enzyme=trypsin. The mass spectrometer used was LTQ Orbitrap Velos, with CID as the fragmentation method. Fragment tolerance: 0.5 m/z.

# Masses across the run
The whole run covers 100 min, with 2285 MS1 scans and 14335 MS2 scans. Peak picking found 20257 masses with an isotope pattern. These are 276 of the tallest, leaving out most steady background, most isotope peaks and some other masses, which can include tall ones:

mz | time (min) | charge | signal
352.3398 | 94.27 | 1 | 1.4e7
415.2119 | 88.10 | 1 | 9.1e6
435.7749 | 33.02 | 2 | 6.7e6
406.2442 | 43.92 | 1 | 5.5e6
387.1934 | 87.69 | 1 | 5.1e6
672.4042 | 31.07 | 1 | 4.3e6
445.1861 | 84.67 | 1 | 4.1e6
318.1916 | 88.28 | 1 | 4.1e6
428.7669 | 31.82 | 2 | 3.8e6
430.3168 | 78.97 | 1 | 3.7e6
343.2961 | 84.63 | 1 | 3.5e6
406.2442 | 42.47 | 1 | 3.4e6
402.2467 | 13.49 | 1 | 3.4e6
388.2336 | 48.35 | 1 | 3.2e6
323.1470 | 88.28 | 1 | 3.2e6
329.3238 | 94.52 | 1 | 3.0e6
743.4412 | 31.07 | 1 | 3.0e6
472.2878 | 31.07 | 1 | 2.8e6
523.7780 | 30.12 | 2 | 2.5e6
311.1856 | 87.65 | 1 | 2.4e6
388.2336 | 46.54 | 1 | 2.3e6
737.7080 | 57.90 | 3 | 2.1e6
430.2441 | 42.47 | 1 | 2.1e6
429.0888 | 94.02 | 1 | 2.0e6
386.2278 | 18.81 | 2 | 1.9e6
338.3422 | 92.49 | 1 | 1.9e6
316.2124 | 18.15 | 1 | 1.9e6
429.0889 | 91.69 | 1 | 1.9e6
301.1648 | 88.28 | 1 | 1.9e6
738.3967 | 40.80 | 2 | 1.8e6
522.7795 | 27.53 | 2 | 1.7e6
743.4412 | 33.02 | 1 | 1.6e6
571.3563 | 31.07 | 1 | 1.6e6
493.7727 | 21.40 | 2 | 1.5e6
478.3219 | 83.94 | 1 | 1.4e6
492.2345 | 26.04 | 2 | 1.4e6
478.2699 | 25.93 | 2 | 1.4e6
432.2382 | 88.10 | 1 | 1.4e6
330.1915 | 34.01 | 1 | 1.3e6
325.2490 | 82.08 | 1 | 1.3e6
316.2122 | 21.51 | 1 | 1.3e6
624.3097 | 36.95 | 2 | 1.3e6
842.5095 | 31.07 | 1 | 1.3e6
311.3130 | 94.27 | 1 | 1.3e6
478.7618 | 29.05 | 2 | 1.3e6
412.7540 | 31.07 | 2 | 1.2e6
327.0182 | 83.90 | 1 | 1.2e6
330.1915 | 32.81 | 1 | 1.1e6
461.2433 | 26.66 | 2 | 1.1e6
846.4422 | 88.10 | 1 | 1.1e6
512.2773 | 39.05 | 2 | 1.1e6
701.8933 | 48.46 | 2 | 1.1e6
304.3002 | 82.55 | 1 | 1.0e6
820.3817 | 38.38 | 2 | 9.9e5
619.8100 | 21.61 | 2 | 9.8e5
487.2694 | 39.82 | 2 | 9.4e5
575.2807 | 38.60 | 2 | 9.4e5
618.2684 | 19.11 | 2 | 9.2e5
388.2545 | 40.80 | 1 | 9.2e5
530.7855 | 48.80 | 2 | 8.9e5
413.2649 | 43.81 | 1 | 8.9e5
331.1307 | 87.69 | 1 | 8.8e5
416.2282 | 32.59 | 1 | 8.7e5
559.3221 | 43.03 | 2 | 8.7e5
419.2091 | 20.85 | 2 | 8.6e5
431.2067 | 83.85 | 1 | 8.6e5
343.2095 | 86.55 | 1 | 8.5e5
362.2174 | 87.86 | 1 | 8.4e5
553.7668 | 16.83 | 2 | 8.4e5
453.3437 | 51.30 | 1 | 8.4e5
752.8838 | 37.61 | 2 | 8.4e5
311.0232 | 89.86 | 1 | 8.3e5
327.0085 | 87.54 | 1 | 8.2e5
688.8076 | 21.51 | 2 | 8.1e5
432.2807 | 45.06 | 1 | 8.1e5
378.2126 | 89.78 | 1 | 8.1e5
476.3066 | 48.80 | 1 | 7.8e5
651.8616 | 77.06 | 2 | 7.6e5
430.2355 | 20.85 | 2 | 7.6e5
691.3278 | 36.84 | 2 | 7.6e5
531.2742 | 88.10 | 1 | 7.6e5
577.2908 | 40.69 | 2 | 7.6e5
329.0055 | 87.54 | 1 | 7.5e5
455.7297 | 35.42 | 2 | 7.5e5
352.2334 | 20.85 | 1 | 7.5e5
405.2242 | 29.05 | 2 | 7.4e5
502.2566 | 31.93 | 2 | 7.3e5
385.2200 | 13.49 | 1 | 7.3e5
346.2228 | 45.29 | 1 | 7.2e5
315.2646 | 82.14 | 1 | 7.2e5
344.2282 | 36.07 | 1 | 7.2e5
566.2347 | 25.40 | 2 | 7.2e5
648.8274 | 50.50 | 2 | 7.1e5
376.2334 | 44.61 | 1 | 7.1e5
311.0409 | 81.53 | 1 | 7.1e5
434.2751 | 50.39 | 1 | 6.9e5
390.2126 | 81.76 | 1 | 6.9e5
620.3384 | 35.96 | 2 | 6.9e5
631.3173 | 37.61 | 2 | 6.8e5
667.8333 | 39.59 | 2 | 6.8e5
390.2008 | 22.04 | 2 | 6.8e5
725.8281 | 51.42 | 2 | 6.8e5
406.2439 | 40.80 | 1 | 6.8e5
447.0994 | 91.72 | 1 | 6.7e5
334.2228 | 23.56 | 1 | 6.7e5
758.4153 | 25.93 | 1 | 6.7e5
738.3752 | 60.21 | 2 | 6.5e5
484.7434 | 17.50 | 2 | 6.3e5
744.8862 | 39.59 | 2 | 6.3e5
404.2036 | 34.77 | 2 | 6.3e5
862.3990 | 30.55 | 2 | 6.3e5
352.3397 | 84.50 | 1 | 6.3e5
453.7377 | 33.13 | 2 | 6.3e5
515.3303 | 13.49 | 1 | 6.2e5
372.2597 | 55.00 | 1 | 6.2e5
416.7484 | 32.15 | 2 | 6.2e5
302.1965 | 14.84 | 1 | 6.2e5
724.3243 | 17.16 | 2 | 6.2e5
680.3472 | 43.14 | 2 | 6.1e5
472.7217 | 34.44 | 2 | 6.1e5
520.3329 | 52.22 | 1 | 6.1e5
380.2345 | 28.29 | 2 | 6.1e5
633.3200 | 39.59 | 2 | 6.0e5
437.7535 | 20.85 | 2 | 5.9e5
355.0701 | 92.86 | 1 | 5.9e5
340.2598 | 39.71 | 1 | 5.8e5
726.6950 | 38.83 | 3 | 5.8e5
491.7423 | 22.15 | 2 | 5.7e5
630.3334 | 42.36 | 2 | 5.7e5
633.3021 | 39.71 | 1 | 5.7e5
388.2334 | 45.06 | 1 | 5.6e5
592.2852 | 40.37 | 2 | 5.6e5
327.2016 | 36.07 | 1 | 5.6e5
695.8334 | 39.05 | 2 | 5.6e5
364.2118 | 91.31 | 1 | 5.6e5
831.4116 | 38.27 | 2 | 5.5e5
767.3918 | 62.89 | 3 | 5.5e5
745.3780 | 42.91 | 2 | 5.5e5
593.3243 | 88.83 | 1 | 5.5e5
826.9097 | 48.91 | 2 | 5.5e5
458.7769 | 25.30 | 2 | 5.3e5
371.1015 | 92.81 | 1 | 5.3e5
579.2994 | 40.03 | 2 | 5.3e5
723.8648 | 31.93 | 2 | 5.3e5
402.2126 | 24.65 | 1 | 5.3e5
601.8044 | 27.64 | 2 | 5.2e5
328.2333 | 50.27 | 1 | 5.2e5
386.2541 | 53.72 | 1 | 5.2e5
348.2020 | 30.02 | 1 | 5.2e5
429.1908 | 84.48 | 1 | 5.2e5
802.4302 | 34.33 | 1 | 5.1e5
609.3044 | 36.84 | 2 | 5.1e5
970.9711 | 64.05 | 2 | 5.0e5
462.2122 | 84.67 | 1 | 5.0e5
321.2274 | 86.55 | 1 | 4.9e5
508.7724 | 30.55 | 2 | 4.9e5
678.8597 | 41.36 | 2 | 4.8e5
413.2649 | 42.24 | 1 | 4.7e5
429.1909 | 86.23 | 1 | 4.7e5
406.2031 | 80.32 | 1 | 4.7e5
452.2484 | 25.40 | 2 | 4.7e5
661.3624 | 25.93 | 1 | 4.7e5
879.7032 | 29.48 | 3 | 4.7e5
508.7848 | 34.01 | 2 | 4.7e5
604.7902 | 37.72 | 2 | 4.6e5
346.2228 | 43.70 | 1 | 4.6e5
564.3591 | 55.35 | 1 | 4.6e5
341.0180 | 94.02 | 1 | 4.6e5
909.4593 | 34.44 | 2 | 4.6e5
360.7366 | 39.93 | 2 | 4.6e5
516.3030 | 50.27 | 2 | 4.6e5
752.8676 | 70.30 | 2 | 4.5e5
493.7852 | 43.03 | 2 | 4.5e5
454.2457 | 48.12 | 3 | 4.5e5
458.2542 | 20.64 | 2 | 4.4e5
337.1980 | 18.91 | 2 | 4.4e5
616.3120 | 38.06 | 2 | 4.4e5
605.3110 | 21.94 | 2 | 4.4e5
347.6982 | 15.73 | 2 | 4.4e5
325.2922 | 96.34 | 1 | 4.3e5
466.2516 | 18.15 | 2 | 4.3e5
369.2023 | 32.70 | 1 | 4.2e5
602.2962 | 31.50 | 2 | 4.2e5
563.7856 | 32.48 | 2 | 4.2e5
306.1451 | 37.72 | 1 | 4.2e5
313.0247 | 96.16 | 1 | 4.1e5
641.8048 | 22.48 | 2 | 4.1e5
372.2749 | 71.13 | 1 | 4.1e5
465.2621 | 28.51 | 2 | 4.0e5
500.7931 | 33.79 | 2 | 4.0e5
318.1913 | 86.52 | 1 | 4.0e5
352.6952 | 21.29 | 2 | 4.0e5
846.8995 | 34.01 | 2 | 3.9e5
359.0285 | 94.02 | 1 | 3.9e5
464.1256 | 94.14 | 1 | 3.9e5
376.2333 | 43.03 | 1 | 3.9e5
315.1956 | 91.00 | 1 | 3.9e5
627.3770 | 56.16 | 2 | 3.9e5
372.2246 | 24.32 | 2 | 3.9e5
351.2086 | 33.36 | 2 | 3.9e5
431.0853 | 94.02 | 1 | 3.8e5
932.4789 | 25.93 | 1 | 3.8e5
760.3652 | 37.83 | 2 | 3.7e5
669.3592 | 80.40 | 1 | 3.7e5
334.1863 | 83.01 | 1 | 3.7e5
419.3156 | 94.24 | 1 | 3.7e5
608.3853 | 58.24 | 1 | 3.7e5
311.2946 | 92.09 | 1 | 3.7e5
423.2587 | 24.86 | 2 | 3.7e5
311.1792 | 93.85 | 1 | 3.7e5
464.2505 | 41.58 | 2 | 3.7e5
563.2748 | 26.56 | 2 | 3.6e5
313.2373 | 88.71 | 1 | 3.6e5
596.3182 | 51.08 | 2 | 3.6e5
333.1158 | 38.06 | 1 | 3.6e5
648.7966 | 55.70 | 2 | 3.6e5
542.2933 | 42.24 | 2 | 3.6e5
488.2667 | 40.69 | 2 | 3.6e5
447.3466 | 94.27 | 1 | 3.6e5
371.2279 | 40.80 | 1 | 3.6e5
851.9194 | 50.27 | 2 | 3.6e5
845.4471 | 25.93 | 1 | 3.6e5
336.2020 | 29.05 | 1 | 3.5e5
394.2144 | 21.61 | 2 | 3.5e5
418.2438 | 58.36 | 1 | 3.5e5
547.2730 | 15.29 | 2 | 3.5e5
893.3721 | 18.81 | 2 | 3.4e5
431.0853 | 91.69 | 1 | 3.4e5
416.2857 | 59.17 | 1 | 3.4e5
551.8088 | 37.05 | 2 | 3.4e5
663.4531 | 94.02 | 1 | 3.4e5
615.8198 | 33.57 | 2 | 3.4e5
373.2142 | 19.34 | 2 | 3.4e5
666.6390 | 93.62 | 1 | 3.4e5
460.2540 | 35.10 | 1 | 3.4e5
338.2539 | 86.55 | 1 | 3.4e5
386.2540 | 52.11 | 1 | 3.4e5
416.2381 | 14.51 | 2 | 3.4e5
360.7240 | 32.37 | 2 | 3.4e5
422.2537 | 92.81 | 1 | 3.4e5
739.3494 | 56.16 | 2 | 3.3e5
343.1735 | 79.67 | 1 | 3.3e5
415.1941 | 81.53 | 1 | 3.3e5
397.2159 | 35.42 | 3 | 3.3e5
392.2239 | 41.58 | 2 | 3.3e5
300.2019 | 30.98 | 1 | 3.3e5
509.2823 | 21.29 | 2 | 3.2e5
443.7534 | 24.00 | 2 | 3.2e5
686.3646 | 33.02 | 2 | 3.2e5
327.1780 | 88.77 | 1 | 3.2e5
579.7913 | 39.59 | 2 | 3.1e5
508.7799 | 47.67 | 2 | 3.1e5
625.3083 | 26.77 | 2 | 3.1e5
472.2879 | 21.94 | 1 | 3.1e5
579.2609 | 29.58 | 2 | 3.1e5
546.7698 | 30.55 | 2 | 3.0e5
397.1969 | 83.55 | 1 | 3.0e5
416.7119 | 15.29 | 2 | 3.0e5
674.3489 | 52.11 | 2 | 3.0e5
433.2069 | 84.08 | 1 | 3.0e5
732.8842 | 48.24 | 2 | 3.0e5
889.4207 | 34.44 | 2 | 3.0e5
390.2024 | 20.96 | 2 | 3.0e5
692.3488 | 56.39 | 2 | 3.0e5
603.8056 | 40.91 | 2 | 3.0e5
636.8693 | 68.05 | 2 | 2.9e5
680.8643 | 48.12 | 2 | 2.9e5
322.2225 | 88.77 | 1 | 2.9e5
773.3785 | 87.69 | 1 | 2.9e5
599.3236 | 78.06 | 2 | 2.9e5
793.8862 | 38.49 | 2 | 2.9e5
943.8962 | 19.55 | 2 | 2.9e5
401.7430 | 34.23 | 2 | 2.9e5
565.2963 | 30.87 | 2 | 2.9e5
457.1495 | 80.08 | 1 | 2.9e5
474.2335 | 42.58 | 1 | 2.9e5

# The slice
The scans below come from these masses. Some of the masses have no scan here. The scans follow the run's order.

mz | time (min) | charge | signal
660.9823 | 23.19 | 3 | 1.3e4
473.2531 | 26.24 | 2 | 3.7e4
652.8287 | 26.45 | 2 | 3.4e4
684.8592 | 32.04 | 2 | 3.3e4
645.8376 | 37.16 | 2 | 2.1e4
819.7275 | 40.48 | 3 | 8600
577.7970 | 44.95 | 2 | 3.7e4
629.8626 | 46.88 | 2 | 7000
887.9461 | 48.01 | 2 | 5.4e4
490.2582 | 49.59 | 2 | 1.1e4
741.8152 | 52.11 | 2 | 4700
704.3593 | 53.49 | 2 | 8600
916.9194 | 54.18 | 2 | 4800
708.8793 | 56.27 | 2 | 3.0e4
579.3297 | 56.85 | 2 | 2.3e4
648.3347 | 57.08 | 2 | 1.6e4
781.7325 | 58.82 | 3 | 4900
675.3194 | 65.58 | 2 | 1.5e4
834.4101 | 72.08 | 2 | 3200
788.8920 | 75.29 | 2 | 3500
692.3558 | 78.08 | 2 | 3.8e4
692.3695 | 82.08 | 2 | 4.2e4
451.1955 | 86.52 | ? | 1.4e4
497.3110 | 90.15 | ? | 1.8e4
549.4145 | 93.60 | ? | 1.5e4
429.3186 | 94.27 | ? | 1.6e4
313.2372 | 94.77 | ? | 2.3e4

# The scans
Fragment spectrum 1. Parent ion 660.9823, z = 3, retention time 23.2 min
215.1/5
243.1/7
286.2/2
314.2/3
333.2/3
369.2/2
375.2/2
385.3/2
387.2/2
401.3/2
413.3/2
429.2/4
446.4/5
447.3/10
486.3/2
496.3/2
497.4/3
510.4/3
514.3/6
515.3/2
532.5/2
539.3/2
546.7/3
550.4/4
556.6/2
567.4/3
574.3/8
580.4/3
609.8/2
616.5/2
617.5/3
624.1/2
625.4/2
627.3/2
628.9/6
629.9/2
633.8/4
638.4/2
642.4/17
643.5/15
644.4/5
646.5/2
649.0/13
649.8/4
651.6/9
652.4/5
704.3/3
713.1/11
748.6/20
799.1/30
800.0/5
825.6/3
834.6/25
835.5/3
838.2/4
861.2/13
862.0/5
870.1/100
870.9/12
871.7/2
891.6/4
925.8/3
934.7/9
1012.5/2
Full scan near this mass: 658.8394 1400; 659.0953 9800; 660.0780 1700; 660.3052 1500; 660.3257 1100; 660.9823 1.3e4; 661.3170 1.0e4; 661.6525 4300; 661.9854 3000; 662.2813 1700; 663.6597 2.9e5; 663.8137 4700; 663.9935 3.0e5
Matches:
  LEAATAQYNKPEDQM[Oxidation]QK, probability 99%
Fragment matches: 870.1 [y_15++], 799.1 [y_13++], 834.6 [y_14++], 748.6 [y_12++], 861.2 [y_15-H2O++], 649.0 [y_10++], 713.1 [y_11++], 934.7 [y_16++], 243.1 [b_2], 215.1 [a_2], 550.4 [y_4], 567.4 [y_9++], 510.4 [y_8++], 314.2 [b_3], 539.3 [b_6-H2O], 486.3 [b_5], 385.3 [b_4], 286.2 [a_3]

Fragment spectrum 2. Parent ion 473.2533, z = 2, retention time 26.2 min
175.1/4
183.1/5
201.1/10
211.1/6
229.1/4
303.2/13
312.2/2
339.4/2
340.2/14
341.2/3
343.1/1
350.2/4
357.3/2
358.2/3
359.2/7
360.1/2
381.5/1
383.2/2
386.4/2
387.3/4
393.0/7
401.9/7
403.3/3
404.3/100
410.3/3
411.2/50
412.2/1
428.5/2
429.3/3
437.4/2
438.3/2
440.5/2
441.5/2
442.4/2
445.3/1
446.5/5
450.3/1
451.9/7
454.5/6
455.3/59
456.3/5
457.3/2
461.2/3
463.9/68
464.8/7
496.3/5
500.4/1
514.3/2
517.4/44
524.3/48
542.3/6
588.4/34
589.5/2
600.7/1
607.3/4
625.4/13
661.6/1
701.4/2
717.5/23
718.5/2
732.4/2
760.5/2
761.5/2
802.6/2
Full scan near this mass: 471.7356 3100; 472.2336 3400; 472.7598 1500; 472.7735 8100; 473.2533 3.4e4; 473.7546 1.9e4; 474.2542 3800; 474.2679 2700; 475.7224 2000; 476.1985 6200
Matches:
  EVEALTQR, probability 90%
Fragment matches: 404.3 [y_3], 463.9 [parent-H2O++], 411.2 [b_4-H2O], 524.3 [b_5-H2O], 517.4 [y_4], 588.4 [y_5], 717.5 [y_6], 340.2 [b_3-H2O], 303.2 [y_2], 625.4 [b_6-H2O], 201.1 [a_2], 359.2 [y_6++], 542.3 [b_5], 211.1 [b_2-H2O], 229.1 [b_2], 387.3 [y_3-NH3], 175.1 [y_1], 358.2 [b_3], 429.3 [b_4], 589.5 [y_5 iso1], 718.5 [y_6 iso1], 412.2 [b_4-H2O iso1]

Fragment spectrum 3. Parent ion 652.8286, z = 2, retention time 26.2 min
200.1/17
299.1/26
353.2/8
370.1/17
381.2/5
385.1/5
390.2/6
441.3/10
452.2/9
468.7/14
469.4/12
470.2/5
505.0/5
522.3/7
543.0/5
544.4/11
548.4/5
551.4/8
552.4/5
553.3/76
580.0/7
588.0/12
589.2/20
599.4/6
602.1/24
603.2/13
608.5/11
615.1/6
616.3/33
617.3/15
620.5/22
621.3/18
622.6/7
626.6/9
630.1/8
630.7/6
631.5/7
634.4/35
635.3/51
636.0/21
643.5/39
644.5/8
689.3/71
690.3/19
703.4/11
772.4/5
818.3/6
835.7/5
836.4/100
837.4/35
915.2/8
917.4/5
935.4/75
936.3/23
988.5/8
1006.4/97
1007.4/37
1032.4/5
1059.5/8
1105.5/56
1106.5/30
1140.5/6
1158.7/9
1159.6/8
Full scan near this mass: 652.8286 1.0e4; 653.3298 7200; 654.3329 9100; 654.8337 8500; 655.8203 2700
Matches:
  AQVAVM[Oxidation]SPDGSVK, probability 99%
Fragment matches: 836.4 [y_8], 1006.4 [y_10], 553.3 [y_11++], 935.4 [y_9], 689.3 [y_7], 1105.5 [y_11], 643.5 [parent-H2O++], 1007.4 [y_10 iso1], 837.4 [y_8 iso1], 616.3 [b_6], 1106.5 [y_11 iso1], 299.1 [b_3], 602.1 [y_6], 936.3 [y_9 iso1], 690.3 [y_7 iso1], 370.1 [b_4], 200.1 [b_2], 617.3 [b_6 iso1], 468.7 [y_9++], 469.4 [b_5], 544.4 [y_11-H2O++], 703.4 [b_7], 441.3 [a_5], 452.2 [b_5-NH3], 1059.5 [b_11], 353.2 [b_4-NH3], 988.5 [y_10-H2O], 915.2 [b_9], 390.2 [y_4], 818.3 [y_8-H2O], 1140.5 [b_12-H2O], 917.4 [y_9-H2O], 772.4 [a_8]

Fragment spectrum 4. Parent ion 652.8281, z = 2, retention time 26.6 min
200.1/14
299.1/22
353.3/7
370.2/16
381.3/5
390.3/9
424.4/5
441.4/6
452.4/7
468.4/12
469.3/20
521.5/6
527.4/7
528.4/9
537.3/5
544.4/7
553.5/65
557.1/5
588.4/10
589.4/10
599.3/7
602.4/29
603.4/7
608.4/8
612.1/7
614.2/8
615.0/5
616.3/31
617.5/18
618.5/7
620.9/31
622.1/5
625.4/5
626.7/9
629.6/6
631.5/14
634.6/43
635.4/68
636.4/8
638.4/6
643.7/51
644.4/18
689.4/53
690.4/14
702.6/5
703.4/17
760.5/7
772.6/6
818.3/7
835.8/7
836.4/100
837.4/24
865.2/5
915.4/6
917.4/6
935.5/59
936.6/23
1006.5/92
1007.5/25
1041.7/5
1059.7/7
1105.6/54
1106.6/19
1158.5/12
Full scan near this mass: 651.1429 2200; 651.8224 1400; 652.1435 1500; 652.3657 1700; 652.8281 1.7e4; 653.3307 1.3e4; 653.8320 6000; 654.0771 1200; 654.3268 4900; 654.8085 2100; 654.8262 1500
The same precursor as scan 3 and at about the same time. Recurring here: scan 3's y_6, y_7, y_8, y_9, y_9++, y_10, y_11 and y_11++.
Matches:
  AQVAVM[Oxidation]SPDGSVK, probability 99%
Fragment matches: 836.4 [y_8], 1006.5 [y_10], 553.5 [y_11++], 935.5 [y_9], 1105.6 [y_11], 689.4 [y_7], 643.7 [parent-H2O++], 616.3 [b_6], 602.4 [y_6], 1007.5 [y_10 iso1], 837.4 [y_8 iso1], 936.6 [y_9 iso1], 299.1 [b_3], 469.3 [b_5], 1106.6 [y_11 iso1], 703.4 [b_7], 370.2 [b_4], 690.4 [y_7 iso1], 200.1 [b_2], 468.4 [y_9++], 1158.5 [b_12], 390.3 [y_4], 608.4 [y_12-H2O++], 353.3 [b_4-NH3], 603.4 [y_6 iso1], 599.3 [b_6-NH3], 452.4 [b_5-NH3], 818.3 [y_8-H2O], 917.4 [y_9-H2O], 915.4 [b_9], 441.4 [a_5]

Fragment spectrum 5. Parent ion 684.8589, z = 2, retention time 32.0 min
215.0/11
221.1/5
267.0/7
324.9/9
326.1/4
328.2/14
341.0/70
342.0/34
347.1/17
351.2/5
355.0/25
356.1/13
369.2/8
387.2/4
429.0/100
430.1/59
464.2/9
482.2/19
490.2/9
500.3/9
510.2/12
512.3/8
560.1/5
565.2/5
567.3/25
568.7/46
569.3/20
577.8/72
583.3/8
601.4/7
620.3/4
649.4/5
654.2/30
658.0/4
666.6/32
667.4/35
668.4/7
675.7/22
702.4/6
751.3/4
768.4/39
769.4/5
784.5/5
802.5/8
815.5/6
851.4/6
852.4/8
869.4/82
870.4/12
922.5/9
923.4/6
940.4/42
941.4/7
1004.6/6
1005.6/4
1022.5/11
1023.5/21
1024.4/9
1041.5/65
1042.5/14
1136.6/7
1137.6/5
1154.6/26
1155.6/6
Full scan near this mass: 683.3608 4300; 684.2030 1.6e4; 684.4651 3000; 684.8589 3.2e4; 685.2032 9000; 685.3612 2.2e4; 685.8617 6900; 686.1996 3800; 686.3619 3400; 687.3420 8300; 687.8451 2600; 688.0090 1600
Matches:
  TIITATNSGYTAR, probability 99%
Fragment matches: 869.4 [y_8], 577.8 [y_11++], 1041.5 [y_10], 940.4 [y_9], 768.4 [y_7], 654.2 [y_6], 1154.6 [y_11], 567.3 [y_5], 675.7 [parent-H2O++], 1023.5 [y_10-H2O], 482.2 [b_5-H2O], 347.1 [y_3], 328.2 [b_3], 1042.5 [y_10 iso1], 510.2 [y_4], 870.4 [y_8 iso1], 1022.5 [b_10], 215.0 [b_2], 922.5 [y_9-H2O], 500.3 [b_5], 852.4 [y_8-NH3], 512.3 [y_10-H2O++], 583.3 [b_6-H2O], 802.5 [b_8], 601.4 [b_6], 941.4 [y_9 iso1], 1136.6 [y_11-H2O], 851.4 [y_8-H2O], 1155.6 [y_11 iso1], 1004.6 [b_10-H2O], 769.4 [y_7 iso1], 1137.6 [y_11-H2O iso1], 784.5 [b_8-H2O], 751.3 [y_7-NH3]

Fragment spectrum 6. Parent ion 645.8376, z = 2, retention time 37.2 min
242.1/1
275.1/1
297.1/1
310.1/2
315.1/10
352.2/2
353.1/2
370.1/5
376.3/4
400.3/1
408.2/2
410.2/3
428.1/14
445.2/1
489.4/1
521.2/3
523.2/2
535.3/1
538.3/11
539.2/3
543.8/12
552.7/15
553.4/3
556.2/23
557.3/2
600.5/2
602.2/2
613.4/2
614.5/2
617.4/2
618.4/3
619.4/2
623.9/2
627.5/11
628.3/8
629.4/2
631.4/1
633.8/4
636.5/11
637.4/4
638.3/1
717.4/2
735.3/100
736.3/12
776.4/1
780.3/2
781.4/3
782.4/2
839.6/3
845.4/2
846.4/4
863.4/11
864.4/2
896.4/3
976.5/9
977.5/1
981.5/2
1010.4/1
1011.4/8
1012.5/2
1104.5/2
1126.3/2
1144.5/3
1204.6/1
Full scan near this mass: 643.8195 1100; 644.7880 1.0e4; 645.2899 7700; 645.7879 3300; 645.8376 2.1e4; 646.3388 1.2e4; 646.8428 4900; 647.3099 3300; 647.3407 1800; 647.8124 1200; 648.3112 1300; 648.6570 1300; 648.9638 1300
Matches:
  SVQLQPN[Deamidated]GGVYK, probability 95%
Fragment matches: 735.3 [y_7], 556.2 [b_5], 552.7 [y_10++], 428.1 [b_4], 736.3 [y_7 iso1], 863.4 [y_8], 538.3 [b_5-H2O], 315.1 [b_3], 976.5 [y_9], 846.4 [y_8-NH3], 1144.5 [b_11], 410.2 [b_4-H2O], 557.3 [b_5 iso1], 981.5 [b_10], 523.2 [y_5], 310.1 [y_2], 977.5 [y_9 iso1]

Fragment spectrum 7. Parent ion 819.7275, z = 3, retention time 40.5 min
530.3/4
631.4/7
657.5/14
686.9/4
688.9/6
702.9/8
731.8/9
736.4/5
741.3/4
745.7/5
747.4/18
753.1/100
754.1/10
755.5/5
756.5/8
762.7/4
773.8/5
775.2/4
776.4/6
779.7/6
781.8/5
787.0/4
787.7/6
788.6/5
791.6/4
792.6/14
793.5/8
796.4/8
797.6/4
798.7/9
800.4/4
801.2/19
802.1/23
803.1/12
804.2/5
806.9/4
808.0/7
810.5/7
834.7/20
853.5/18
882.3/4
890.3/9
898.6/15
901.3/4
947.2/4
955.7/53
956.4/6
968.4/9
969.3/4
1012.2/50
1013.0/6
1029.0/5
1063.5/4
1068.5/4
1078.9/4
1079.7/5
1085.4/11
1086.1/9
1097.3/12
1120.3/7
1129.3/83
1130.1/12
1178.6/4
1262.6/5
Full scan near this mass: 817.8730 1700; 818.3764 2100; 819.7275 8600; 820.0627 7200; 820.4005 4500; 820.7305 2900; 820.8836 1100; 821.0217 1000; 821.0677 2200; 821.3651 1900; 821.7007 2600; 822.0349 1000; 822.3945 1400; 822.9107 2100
Matches:
  TVSM[Oxidation]INQYQDGHVDPVPVAQDK, probability 99%
Fragment matches: 753.1 [y_14++], 1129.3 [y_20++], 955.7 [y_17++], 1012.2 [y_18++], 834.7 [y_15++], 853.5 [y_8], 898.6 [y_16++], 657.5 [y_6], 1085.4 [y_19++], 968.4 [y_9], 756.5 [y_7], 688.9 [y_13++], 969.3 [y_9 iso1], 530.3 [b_5-H2O]

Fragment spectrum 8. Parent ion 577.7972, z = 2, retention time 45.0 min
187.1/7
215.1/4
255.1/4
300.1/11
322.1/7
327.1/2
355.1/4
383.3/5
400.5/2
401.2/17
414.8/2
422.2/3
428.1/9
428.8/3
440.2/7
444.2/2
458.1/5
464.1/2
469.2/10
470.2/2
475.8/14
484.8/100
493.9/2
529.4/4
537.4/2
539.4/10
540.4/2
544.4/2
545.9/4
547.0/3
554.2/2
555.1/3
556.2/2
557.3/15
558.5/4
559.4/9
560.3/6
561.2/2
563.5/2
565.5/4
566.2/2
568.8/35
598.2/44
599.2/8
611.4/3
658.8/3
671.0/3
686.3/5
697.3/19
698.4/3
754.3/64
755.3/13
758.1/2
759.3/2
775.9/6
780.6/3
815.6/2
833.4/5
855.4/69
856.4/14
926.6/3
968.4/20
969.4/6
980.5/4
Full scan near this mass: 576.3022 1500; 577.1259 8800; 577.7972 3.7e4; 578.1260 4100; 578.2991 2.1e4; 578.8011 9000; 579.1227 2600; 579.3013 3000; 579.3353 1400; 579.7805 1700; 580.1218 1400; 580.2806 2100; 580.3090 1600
Matches:
  SVITGVEM[Oxidation]FR, probability 99%
Fragment matches: 484.8 [y_8++], 855.4 [y_7], 754.3 [y_6], 598.2 [y_4], 568.8 [parent-H2O++], 968.4 [y_8], 697.3 [y_5], 401.2 [b_4], 557.3 [b_6], 475.8 [y_8-H2O++], 856.4 [y_7 iso1], 755.3 [y_6 iso1], 300.1 [b_3], 539.4 [b_6-H2O], 469.2 [y_3], 428.1 [y_7++], 599.2 [y_4 iso1], 322.1 [y_2], 440.2 [b_5-H2O], 187.1 [b_2], 969.4 [y_8 iso1], 833.4 [b_8], 458.1 [b_5], 383.3 [b_4-H2O], 686.3 [b_7], 980.5 [b_9], 698.4 [y_5 iso1], 540.4 [b_6-H2O iso1], 470.2 [y_3 iso1]

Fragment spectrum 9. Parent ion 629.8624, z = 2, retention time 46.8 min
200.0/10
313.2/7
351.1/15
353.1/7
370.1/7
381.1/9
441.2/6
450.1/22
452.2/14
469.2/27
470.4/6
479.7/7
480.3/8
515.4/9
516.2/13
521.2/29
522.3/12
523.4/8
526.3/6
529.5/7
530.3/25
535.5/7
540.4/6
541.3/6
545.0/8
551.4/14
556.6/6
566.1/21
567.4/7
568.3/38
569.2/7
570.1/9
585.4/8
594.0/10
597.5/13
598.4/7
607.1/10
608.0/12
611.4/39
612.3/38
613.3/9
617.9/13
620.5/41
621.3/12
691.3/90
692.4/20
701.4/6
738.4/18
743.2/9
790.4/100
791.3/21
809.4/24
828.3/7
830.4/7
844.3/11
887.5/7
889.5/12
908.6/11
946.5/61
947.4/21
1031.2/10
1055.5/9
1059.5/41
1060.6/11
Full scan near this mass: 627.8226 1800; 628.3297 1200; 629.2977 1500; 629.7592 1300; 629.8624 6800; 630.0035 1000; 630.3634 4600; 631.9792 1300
Matches:
  AQIGVVGLAVM[Oxidation]GK, probability 99%
Fragment matches: 790.4 [y_8], 691.3 [y_7], 946.5 [y_10], 620.5 [parent-H2O++], 1059.5 [y_11], 568.3 [b_6], 521.2 [y_5], 469.2 [b_5], 530.3 [y_11++], 809.4 [b_9], 450.1 [y_4], 791.3 [y_8 iso1], 947.4 [y_10 iso1], 692.4 [y_7 iso1], 738.4 [b_8], 351.1 [y_3], 452.2 [b_5-NH3], 889.5 [y_9], 522.3 [y_5 iso1], 1060.6 [y_11 iso1], 908.6 [b_10], 200.0 [b_2], 1055.5 [b_11], 313.2 [b_3], 569.2 [b_6 iso1], 353.1 [b_4-NH3], 370.1 [b_4], 441.2 [a_5], 470.4 [b_5 iso1], 540.4 [a_6]

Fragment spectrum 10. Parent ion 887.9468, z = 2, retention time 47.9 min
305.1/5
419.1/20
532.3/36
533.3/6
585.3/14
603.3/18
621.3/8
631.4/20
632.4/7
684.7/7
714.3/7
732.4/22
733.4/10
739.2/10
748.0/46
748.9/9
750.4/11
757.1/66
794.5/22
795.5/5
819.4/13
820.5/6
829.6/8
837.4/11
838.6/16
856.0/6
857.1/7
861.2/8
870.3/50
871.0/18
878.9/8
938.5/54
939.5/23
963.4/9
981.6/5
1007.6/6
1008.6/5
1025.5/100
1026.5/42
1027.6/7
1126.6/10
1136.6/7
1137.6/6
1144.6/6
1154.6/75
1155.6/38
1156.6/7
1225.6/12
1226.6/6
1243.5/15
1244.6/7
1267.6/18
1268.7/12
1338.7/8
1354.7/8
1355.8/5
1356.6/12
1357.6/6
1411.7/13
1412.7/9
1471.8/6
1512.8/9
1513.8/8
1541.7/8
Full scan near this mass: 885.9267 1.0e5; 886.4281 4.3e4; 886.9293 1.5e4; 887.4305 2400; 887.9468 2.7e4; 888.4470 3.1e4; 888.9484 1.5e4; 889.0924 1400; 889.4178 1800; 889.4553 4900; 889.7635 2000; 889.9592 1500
Matches:
  VYTGSLESGSYVLNASK, probability 99%
Fragment matches: 1025.5 [y_10], 1154.6 [y_11], 757.1 [y_15++], 938.5 [y_9], 748.0 [y_15-H2O++], 1026.5 [y_10 iso1], 1155.6 [y_11 iso1], 532.3 [y_5], 939.5 [y_9 iso1], 794.5 [y_7], 732.4 [b_7-H2O], 419.1 [y_4], 631.4 [y_6], 603.3 [b_6-H2O], 1267.6 [y_12], 838.6 [y_16++], 1243.5 [b_12], 819.4 [b_8-H2O], 1411.7 [y_14], 1225.6 [b_12-H2O], 1356.6 [b_13], 1268.7 [y_12 iso1], 837.4 [b_8], 750.4 [b_7], 1126.6 [b_11-H2O], 733.4 [b_7-H2O iso1], 1512.8 [y_15], 1412.7 [y_14 iso1], 963.4 [b_10-H2O], 1354.7 [y_13], 878.9 [parent-H2O++], 621.3 [b_6], 829.6 [y_16-H2O++], 1338.7 [b_13-H2O], 1541.7 [b_15], 1244.6 [b_12 iso1], 632.4 [y_6 iso1], 1136.6 [y_11-H2O], 1144.6 [b_11], 533.3 [y_5 iso1], 1007.6 [y_10-H2O], 820.5 [b_8-H2O iso1], 1357.6 [b_13 iso1], 1226.6 [b_12-H2O iso1], 1355.8 [y_13 iso1], 795.5 [y_7 iso1], 305.1 [y_3], 981.6 [b_10]

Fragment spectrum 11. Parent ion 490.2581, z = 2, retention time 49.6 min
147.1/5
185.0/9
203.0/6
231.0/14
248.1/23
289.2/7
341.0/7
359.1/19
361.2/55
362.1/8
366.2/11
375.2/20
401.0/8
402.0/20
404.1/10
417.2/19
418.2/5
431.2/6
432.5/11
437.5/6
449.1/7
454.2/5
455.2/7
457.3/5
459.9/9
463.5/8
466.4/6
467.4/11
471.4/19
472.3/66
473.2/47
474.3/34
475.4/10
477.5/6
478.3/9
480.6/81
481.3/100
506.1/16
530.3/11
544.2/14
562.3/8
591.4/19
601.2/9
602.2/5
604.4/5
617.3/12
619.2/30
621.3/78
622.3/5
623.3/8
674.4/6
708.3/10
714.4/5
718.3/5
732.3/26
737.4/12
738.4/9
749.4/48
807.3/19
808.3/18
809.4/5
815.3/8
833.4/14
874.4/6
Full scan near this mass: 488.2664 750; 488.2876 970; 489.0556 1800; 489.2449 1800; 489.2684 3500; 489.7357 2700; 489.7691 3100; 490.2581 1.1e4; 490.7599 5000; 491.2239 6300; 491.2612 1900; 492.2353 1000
Matches:
  DDQFILTK, probability 99%
Fragment matches: 481.3 [parent-H2O++], 621.3 [y_5], 361.2 [y_3], 749.4 [y_6], 474.3 [y_4], 619.2 [b_5], 732.3 [b_6], 248.1 [y_2], 375.2 [y_6++], 359.1 [b_3], 506.1 [b_4], 231.0 [b_2], 833.4 [b_7], 475.4 [y_4 iso1], 601.2 [b_5-H2O], 815.3 [b_7-H2O], 362.1 [y_3 iso1], 341.0 [b_3-H2O], 203.0 [a_2], 622.3 [y_5 iso1], 147.1 [y_1], 714.4 [b_6-H2O], 457.3 [y_4-NH3], 604.4 [y_5-NH3]

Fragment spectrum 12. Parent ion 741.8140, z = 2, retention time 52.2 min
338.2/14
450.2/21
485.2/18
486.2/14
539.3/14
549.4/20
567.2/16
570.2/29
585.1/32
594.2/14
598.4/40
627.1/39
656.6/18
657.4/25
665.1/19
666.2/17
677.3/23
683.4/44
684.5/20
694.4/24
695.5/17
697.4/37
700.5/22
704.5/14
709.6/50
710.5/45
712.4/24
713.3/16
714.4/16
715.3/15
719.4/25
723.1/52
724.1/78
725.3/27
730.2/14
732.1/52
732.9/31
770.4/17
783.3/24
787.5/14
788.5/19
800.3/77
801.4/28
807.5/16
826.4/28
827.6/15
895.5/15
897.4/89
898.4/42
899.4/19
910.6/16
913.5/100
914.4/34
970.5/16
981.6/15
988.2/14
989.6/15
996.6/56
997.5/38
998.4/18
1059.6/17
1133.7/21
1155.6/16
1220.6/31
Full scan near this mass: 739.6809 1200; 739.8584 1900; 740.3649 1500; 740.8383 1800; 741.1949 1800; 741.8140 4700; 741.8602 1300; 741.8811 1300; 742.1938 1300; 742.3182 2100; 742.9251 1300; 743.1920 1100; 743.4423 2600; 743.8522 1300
Matches:
  DM[Oxidation]SGYSEVLM[Oxidation]YR, probability 99%
Fragment matches: 913.5 [y_7], 598.4 [y_4], 697.4 [y_5], 914.4 [y_7 iso1], 1220.6 [y_10], 570.2 [b_5], 826.4 [y_6], 657.4 [b_6], 1133.7 [y_9], 485.2 [y_3], 970.5 [a_9], 827.6 [y_6 iso1], 895.5 [y_7-H2O], 338.2 [y_2]

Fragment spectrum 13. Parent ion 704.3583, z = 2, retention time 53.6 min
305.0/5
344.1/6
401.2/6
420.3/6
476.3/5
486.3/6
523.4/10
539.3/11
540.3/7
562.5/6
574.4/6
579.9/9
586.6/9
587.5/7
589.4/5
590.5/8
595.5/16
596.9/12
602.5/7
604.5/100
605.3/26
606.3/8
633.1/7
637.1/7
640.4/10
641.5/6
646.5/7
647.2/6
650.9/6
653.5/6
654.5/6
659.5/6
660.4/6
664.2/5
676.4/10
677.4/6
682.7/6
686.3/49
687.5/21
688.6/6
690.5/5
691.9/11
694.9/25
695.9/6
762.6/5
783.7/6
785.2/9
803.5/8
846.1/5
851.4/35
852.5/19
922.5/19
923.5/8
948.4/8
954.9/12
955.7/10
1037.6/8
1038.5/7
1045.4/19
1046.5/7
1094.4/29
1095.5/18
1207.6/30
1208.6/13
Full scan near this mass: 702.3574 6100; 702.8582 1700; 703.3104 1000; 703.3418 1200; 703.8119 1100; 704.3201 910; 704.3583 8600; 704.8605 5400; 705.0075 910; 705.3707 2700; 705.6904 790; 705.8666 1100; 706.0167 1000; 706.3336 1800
Matches:
  TVLGDAFVNADGTK, probability 99%
Fragment matches: 604.5 [y_12++], 686.3 [b_7-H2O], 851.4 [y_8], 1207.6 [y_12], 1094.4 [y_11], 605.3 [y_6], 687.5 [b_7-H2O iso1], 852.5 [y_8 iso1], 922.5 [y_9], 1095.5 [y_11 iso1], 595.5 [y_12-H2O++], 1208.6 [y_12 iso1], 539.3 [b_6-H2O], 676.4 [a_7], 1037.6 [y_10], 606.3 [y_6 iso1], 923.5 [y_9 iso1], 803.5 [b_8], 1038.5 [y_10 iso1], 486.3 [b_5], 420.3 [y_4]

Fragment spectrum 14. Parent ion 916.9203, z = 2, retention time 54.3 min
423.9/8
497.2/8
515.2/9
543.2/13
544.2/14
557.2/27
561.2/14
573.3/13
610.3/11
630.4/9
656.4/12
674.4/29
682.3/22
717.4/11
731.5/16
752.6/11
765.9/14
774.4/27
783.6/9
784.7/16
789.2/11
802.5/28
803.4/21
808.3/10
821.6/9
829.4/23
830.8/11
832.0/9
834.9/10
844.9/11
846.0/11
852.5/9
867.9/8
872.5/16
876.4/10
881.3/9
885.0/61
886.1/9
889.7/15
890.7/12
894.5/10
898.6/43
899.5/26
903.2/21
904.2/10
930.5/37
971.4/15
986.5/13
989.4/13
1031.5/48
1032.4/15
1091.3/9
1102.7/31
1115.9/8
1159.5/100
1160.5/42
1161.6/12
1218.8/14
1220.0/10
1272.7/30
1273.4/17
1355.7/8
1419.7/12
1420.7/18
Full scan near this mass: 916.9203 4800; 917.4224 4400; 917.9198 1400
Matches:
  GDIQM[Oxidation]IGATTFDEYQK, probability 99%
Fragment matches: 1159.5 [y_10], 1031.5 [y_8], 1160.5 [y_10 iso1], 930.5 [y_7], 1102.7 [y_9], 1272.7 [y_11], 674.4 [b_6], 802.5 [b_8], 774.4 [y_13++ or a_8], 829.4 [y_6], 682.3 [y_5], 731.5 [b_7], 1032.4 [y_8 iso1], 561.2 [b_5], 544.2 [b_5-NH3], 543.2 [b_5-H2O], 986.5 [b_10-H2O], 656.4 [b_6-H2O], 1419.7 [y_12]

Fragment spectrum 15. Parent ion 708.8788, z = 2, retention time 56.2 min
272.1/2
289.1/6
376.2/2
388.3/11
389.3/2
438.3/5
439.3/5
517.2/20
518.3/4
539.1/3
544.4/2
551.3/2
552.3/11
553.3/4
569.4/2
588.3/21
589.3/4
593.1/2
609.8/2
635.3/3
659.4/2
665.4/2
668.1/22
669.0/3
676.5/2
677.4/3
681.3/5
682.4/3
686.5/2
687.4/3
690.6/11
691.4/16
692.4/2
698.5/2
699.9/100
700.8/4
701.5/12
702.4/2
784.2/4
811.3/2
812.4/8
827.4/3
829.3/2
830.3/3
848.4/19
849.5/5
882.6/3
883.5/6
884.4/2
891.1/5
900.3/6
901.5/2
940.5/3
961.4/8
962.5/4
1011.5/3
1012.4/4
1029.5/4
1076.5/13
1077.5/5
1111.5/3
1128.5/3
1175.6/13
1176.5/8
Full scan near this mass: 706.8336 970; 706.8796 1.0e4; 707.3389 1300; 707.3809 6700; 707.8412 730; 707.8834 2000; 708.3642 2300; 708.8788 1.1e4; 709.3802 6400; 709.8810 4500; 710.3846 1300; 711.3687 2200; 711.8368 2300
Matches:
  QIVDLM[Oxidation]LAEVNR, probability 99%
Fragment matches: 699.9 [parent-H2O++], 588.3 [y_5], 517.2 [y_4], 848.4 [y_7], 1076.5 [y_9], 1175.6 [y_10], 701.5 [y_6], 552.3 [b_5-NH3], 388.3 [y_3], 961.4 [y_8], 812.4 [b_7-NH3], 1176.5 [y_10 iso1], 883.5 [b_8-NH3], 289.1 [y_2], 438.3 [b_4-H2O], 849.5 [y_7 iso1], 1077.5 [y_9 iso1], 962.5 [y_8 iso1], 518.3 [y_4 iso1], 1012.4 [b_9-NH3], 589.3 [y_5 iso1], 553.3 [b_5-NH3 iso1], 1029.5 [b_9], 830.3 [y_7-H2O], 1111.5 [b_10-NH3], 1128.5 [b_10], 1011.5 [b_9-H2O], 829.3 [b_7], 272.1 [y_2-NH3], 569.4 [b_5], 811.3 [b_7-H2O], 884.4 [b_8-NH3 iso1], 551.3 [b_5-H2O], 702.4 [y_6 iso1], 389.3 [y_3 iso1]

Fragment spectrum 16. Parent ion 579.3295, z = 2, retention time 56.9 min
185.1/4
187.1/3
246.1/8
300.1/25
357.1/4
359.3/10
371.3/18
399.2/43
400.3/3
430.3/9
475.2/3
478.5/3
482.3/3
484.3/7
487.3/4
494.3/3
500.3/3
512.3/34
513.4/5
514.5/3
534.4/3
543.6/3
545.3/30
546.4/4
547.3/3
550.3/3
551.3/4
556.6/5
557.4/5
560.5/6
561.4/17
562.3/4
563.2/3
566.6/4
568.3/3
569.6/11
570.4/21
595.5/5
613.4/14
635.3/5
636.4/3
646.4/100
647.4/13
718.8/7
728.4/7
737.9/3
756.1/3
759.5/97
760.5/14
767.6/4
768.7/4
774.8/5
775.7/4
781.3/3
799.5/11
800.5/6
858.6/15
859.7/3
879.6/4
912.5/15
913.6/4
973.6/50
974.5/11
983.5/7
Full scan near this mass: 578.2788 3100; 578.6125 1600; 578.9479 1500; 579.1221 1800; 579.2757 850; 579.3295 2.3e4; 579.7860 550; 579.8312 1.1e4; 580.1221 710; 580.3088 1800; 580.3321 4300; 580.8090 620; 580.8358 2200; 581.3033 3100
Matches:
  AIDVITDAIAR, probability 99%
Fragment matches: 646.4 [y_6], 759.5 [y_7], 973.6 [y_9], 399.2 [b_4], 512.3 [b_5], 545.3 [y_5], 300.1 [b_3], 570.4 [parent-H2O++], 371.3 [a_4], 858.6 [y_8], 912.5 [b_9], 613.4 [b_6], 760.5 [y_7 iso1], 647.4 [y_6 iso1], 799.5 [b_8], 974.5 [y_9 iso1], 359.3 [y_3], 430.3 [y_4], 246.1 [y_2], 728.4 [b_7], 484.3 [a_5], 800.5 [b_8 iso1], 513.4 [b_5 iso1], 185.1 [b_2], 487.3 [y_9++], 546.4 [y_5 iso1], 913.6 [b_9 iso1], 859.7 [y_8 iso1], 400.3 [b_4 iso1], 494.3 [b_5-H2O]

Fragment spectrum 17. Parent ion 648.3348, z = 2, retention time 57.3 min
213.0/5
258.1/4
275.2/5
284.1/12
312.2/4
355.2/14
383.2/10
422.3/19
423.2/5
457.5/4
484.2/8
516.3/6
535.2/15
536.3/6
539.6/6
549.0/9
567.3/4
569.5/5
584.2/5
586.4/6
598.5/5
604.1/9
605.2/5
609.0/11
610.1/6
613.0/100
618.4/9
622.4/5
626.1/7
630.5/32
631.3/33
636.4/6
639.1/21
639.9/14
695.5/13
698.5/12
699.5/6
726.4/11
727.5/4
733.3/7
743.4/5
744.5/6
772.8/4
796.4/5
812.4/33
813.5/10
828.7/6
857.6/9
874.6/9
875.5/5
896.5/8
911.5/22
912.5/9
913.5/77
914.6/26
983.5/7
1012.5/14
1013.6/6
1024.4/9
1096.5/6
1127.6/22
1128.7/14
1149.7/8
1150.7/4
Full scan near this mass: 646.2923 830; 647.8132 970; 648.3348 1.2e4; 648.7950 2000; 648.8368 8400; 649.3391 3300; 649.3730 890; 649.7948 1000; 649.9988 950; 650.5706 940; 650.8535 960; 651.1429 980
Matches:
  APDVTNYIFQK, probability 99%
Fragment matches: 613.0 [y_10++], 913.5 [y_7], 812.4 [y_6], 914.6 [y_7 iso1], 1127.6 [y_9], 639.1 [parent-H2O++], 422.3 [y_3], 535.2 [y_4], 355.2 [a_4], 1128.7 [y_9 iso1], 1012.5 [y_8], 284.1 [b_3], 698.5 [y_5], 383.2 [b_4], 813.5 [y_6 iso1], 874.6 [b_8], 896.5 [y_7-NH3], 1149.7 [b_10], 484.2 [b_5], 536.3 [y_4 iso1], 744.5 [b_7-NH3], 1013.6 [y_8 iso1], 699.5 [y_5 iso1], 275.2 [y_2], 875.5 [b_8 iso1], 423.2 [y_3 iso1], 743.4 [b_7-H2O], 258.1 [y_2-NH3], 1150.7 [b_10 iso1]

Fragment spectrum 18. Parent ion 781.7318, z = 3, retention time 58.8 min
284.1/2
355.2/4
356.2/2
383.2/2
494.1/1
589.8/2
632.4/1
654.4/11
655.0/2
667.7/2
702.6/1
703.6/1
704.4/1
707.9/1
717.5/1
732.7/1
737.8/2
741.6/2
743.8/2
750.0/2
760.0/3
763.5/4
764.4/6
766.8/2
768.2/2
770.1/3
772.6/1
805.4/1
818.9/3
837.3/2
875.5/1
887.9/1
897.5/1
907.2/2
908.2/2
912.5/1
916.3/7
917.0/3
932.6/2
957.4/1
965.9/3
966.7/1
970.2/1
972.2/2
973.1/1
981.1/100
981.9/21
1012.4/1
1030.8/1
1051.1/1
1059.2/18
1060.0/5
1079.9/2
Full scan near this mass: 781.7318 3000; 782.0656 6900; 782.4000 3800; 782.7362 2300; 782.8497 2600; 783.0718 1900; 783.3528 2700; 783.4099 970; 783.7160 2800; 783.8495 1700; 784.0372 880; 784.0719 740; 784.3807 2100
Matches:
  LLGVPNLTEPETSTDNFN[Deamidated]KPR, probability 45%
  LLGVPNLTEPETSTDN[Deamidated]FNKPR, probability 40%
Fragment matches, taking the likeliest candidate: 981.1 [y_17++], 1059.2 [y_19++], 654.4 [y_17+++], 355.2 [a_4], 818.9 [y_14++], 284.1 [b_3]

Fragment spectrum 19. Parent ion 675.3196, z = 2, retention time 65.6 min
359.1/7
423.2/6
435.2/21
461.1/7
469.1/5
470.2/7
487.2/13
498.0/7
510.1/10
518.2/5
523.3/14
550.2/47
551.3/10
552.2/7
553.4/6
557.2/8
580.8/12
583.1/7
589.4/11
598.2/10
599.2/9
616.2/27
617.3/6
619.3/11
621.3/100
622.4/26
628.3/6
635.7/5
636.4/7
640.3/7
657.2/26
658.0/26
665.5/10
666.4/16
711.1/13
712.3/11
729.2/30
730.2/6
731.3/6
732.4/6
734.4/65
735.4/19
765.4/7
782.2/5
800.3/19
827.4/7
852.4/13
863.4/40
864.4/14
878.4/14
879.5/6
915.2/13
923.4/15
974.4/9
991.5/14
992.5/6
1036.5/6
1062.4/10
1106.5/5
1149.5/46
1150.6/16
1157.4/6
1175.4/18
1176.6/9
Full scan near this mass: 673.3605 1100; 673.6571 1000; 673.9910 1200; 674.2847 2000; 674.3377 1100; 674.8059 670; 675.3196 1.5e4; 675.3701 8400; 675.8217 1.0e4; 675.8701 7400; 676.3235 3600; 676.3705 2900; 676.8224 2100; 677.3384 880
Matches:
  GDADQEIADFIR, probability 99%
Fragment matches: 621.3 [y_5], 734.4 [y_6], 550.2 [y_4], 863.4 [y_7], 729.2 [b_7], 616.2 [b_6], 622.4 [y_5 iso1], 435.2 [y_3], 800.3 [b_8], 735.4 [y_6 iso1], 1175.4 [b_11], 666.4 [parent-H2O++], 864.4 [y_7 iso1], 991.5 [y_8], 487.2 [b_5], 711.1 [b_7-H2O], 915.2 [b_9], 589.4 [y_10++], 551.3 [y_4 iso1], 1062.4 [b_10], 598.2 [b_6-H2O], 974.4 [y_8-NH3], 1176.6 [b_11 iso1], 470.2 [b_5-NH3], 359.1 [b_4], 1157.4 [b_11-H2O], 423.2 [y_7-H2O++], 992.5 [y_8 iso1], 730.2 [b_7 iso1], 617.3 [b_6 iso1], 469.1 [b_5-H2O], 782.2 [b_8-H2O], 1106.5 [y_9]

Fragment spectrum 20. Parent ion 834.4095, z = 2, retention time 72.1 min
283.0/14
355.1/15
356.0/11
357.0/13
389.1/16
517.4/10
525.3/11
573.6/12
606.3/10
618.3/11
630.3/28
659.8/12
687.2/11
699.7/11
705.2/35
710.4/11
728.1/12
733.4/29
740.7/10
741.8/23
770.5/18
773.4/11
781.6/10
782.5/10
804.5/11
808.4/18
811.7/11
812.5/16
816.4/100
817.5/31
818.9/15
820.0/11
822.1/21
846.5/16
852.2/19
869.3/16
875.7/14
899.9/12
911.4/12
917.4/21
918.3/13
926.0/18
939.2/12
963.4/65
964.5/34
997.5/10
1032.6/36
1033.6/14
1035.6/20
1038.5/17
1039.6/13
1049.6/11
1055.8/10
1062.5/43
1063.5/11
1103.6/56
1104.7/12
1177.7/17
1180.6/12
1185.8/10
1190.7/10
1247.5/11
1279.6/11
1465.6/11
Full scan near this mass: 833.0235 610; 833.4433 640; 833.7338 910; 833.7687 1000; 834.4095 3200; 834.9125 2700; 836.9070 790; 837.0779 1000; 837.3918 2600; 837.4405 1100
Matches:
  DYAAGGAVFWGAIGQGK, probability 99%
Fragment matches: 816.4 [y_8], 963.4 [y_9], 1062.5 [y_10], 705.2 [b_8], 964.5 [y_9 iso1], 817.5 [y_8 iso1], 630.3 [y_7], 852.2 [b_9], 1038.5 [b_10], 389.1 [y_4], 1039.6 [b_10 iso1], 659.8 [y_14++], 1063.5 [y_10 iso1], 1247.5 [y_13], 1279.6 [b_13], 606.3 [b_7], 1190.7 [y_12]

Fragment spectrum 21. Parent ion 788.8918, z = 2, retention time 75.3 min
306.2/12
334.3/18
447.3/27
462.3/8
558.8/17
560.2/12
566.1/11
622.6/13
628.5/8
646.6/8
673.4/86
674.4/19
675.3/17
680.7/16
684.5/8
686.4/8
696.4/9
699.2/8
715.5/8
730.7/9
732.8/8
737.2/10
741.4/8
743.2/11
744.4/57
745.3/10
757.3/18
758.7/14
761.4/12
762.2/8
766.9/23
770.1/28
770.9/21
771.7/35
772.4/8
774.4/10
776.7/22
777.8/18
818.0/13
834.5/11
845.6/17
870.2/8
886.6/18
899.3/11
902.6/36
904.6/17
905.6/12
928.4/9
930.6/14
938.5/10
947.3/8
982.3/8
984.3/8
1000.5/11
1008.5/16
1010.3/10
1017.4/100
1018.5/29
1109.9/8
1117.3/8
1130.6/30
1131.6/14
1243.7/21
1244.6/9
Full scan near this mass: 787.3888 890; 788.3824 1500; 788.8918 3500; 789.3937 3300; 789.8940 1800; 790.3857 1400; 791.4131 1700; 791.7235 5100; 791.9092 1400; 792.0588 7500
Matches:
  WFLLN[Deamidated]GTAPGQDTR, probability 99%
Fragment matches: 1017.4 [y_10], 673.4 [y_6], 744.4 [y_7], 902.6 [y_9], 1130.6 [y_11], 1018.5 [y_10 iso1], 447.3 [b_3], 1243.7 [y_12], 674.4 [y_6 iso1], 334.3 [b_2], 886.6 [b_8-H2O], 904.6 [b_8], 845.6 [y_8], 1131.6 [y_11 iso1], 622.6 [y_12++], 905.6 [b_8 iso1], 306.2 [a_2], 1000.5 [y_10-NH3], 745.3 [y_7 iso1], 1244.6 [y_12 iso1], 715.5 [b_6-NH3]

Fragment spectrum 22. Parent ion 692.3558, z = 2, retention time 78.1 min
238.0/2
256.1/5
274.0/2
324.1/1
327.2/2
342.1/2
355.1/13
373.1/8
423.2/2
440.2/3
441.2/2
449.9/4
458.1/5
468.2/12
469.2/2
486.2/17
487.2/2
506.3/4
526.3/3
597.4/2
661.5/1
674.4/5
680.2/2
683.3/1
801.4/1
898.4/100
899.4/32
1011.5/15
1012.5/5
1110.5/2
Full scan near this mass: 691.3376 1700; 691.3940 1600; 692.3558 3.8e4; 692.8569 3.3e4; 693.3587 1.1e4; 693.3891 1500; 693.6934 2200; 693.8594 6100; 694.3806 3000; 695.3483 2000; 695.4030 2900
Matches:
  DGTVIPFQGFFR, probability 99%
Fragment matches: 898.4 [y_7], 899.4 [y_7 iso1], 486.2 [b_5], 1011.5 [y_8], 355.1 [b_4-H2O], 468.2 [b_5-H2O], 373.1 [b_4], 458.1 [a_5], 1012.5 [y_8 iso1], 256.1 [b_3-H2O], 449.9 [y_7++], 506.3 [y_8++], 526.3 [y_4], 597.4 [y_10-H2O++], 1110.5 [y_9], 487.2 [b_5 iso1], 274.0 [b_3]

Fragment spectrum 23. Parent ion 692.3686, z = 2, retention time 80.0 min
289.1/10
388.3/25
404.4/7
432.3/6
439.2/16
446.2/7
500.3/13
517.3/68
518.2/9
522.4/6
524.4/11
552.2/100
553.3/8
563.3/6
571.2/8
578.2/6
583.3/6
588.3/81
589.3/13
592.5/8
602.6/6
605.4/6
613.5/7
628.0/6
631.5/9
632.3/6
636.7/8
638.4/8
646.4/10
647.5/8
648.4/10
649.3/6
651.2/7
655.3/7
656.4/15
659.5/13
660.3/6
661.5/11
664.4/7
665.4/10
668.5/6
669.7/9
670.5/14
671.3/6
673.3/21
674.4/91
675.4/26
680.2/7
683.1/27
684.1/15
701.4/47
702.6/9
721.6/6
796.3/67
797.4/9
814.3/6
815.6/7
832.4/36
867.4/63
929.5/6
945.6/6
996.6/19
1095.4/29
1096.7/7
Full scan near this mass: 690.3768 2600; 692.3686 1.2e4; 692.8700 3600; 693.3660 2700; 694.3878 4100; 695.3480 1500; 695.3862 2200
Relative to scan 15, this peptide measures about 33.02 Da lighter. Recurring here: scan 15's y_2, y_3, y_4, y_5 and y_6. Shifted by that mass: scan 15's b_7 to 796.3, b_9 to 996.6, b_10 to 1095.4.
Matches:
  [Gln->pyro-Glu]-QIVDLMLAEVNR, probability 99%
Fragment matches: 552.2 [b_5], 588.3 [y_5], 517.3 [y_4], 796.3 [b_7], 867.4 [b_8], 701.4 [y_6], 832.4 [y_7], 1095.4 [b_10], 388.3 [y_3], 996.6 [b_9], 439.2 [b_4], 589.3 [y_5 iso1], 289.1 [y_2], 518.2 [y_4 iso1], 797.4 [b_7 iso1], 636.7 [y_11++], 571.2 [y_5-NH3 or y_10-H2O++], 553.3 [b_5 iso1], 655.3 [a_6], 814.3 [y_7-H2O], 945.6 [y_8]

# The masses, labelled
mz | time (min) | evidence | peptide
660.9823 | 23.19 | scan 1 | LEAATAQYNKPEDQM[Oxidation]QK
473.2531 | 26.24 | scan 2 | EVEALTQR
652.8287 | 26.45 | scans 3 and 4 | AQVAVM[Oxidation]SPDGSVK
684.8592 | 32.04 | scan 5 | TIITATNSGYTAR
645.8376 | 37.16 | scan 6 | SVQLQPN[Deamidated]GGVYK
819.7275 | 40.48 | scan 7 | TVSM[Oxidation]INQYQDGHVDPVPVAQDK
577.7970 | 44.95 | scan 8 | SVITGVEM[Oxidation]FR
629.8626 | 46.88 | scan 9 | AQIGVVGLAVM[Oxidation]GK
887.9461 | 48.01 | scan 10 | VYTGSLESGSYVLNASK
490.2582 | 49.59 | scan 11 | DDQFILTK
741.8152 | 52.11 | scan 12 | DM[Oxidation]SGYSEVLM[Oxidation]YR
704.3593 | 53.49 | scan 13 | TVLGDAFVNADGTK
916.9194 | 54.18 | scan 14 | GDIQM[Oxidation]IGATTFDEYQK
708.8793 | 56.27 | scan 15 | QIVDLM[Oxidation]LAEVNR
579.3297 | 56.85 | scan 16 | AIDVITDAIAR
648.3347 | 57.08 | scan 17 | APDVTNYIFQK
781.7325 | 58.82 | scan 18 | LLGVPNLTEPETSTDNFN[Deamidated]KPR (site uncertain)
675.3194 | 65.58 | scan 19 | GDADQEIADFIR
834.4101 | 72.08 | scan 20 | DYAAGGAVFWGAIGQGK
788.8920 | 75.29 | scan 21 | WFLLN[Deamidated]GTAPGQDTR
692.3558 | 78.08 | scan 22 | DGTVIPFQGFFR
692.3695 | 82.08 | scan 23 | [Gln->pyro-Glu]-QIVDLMLAEVNR
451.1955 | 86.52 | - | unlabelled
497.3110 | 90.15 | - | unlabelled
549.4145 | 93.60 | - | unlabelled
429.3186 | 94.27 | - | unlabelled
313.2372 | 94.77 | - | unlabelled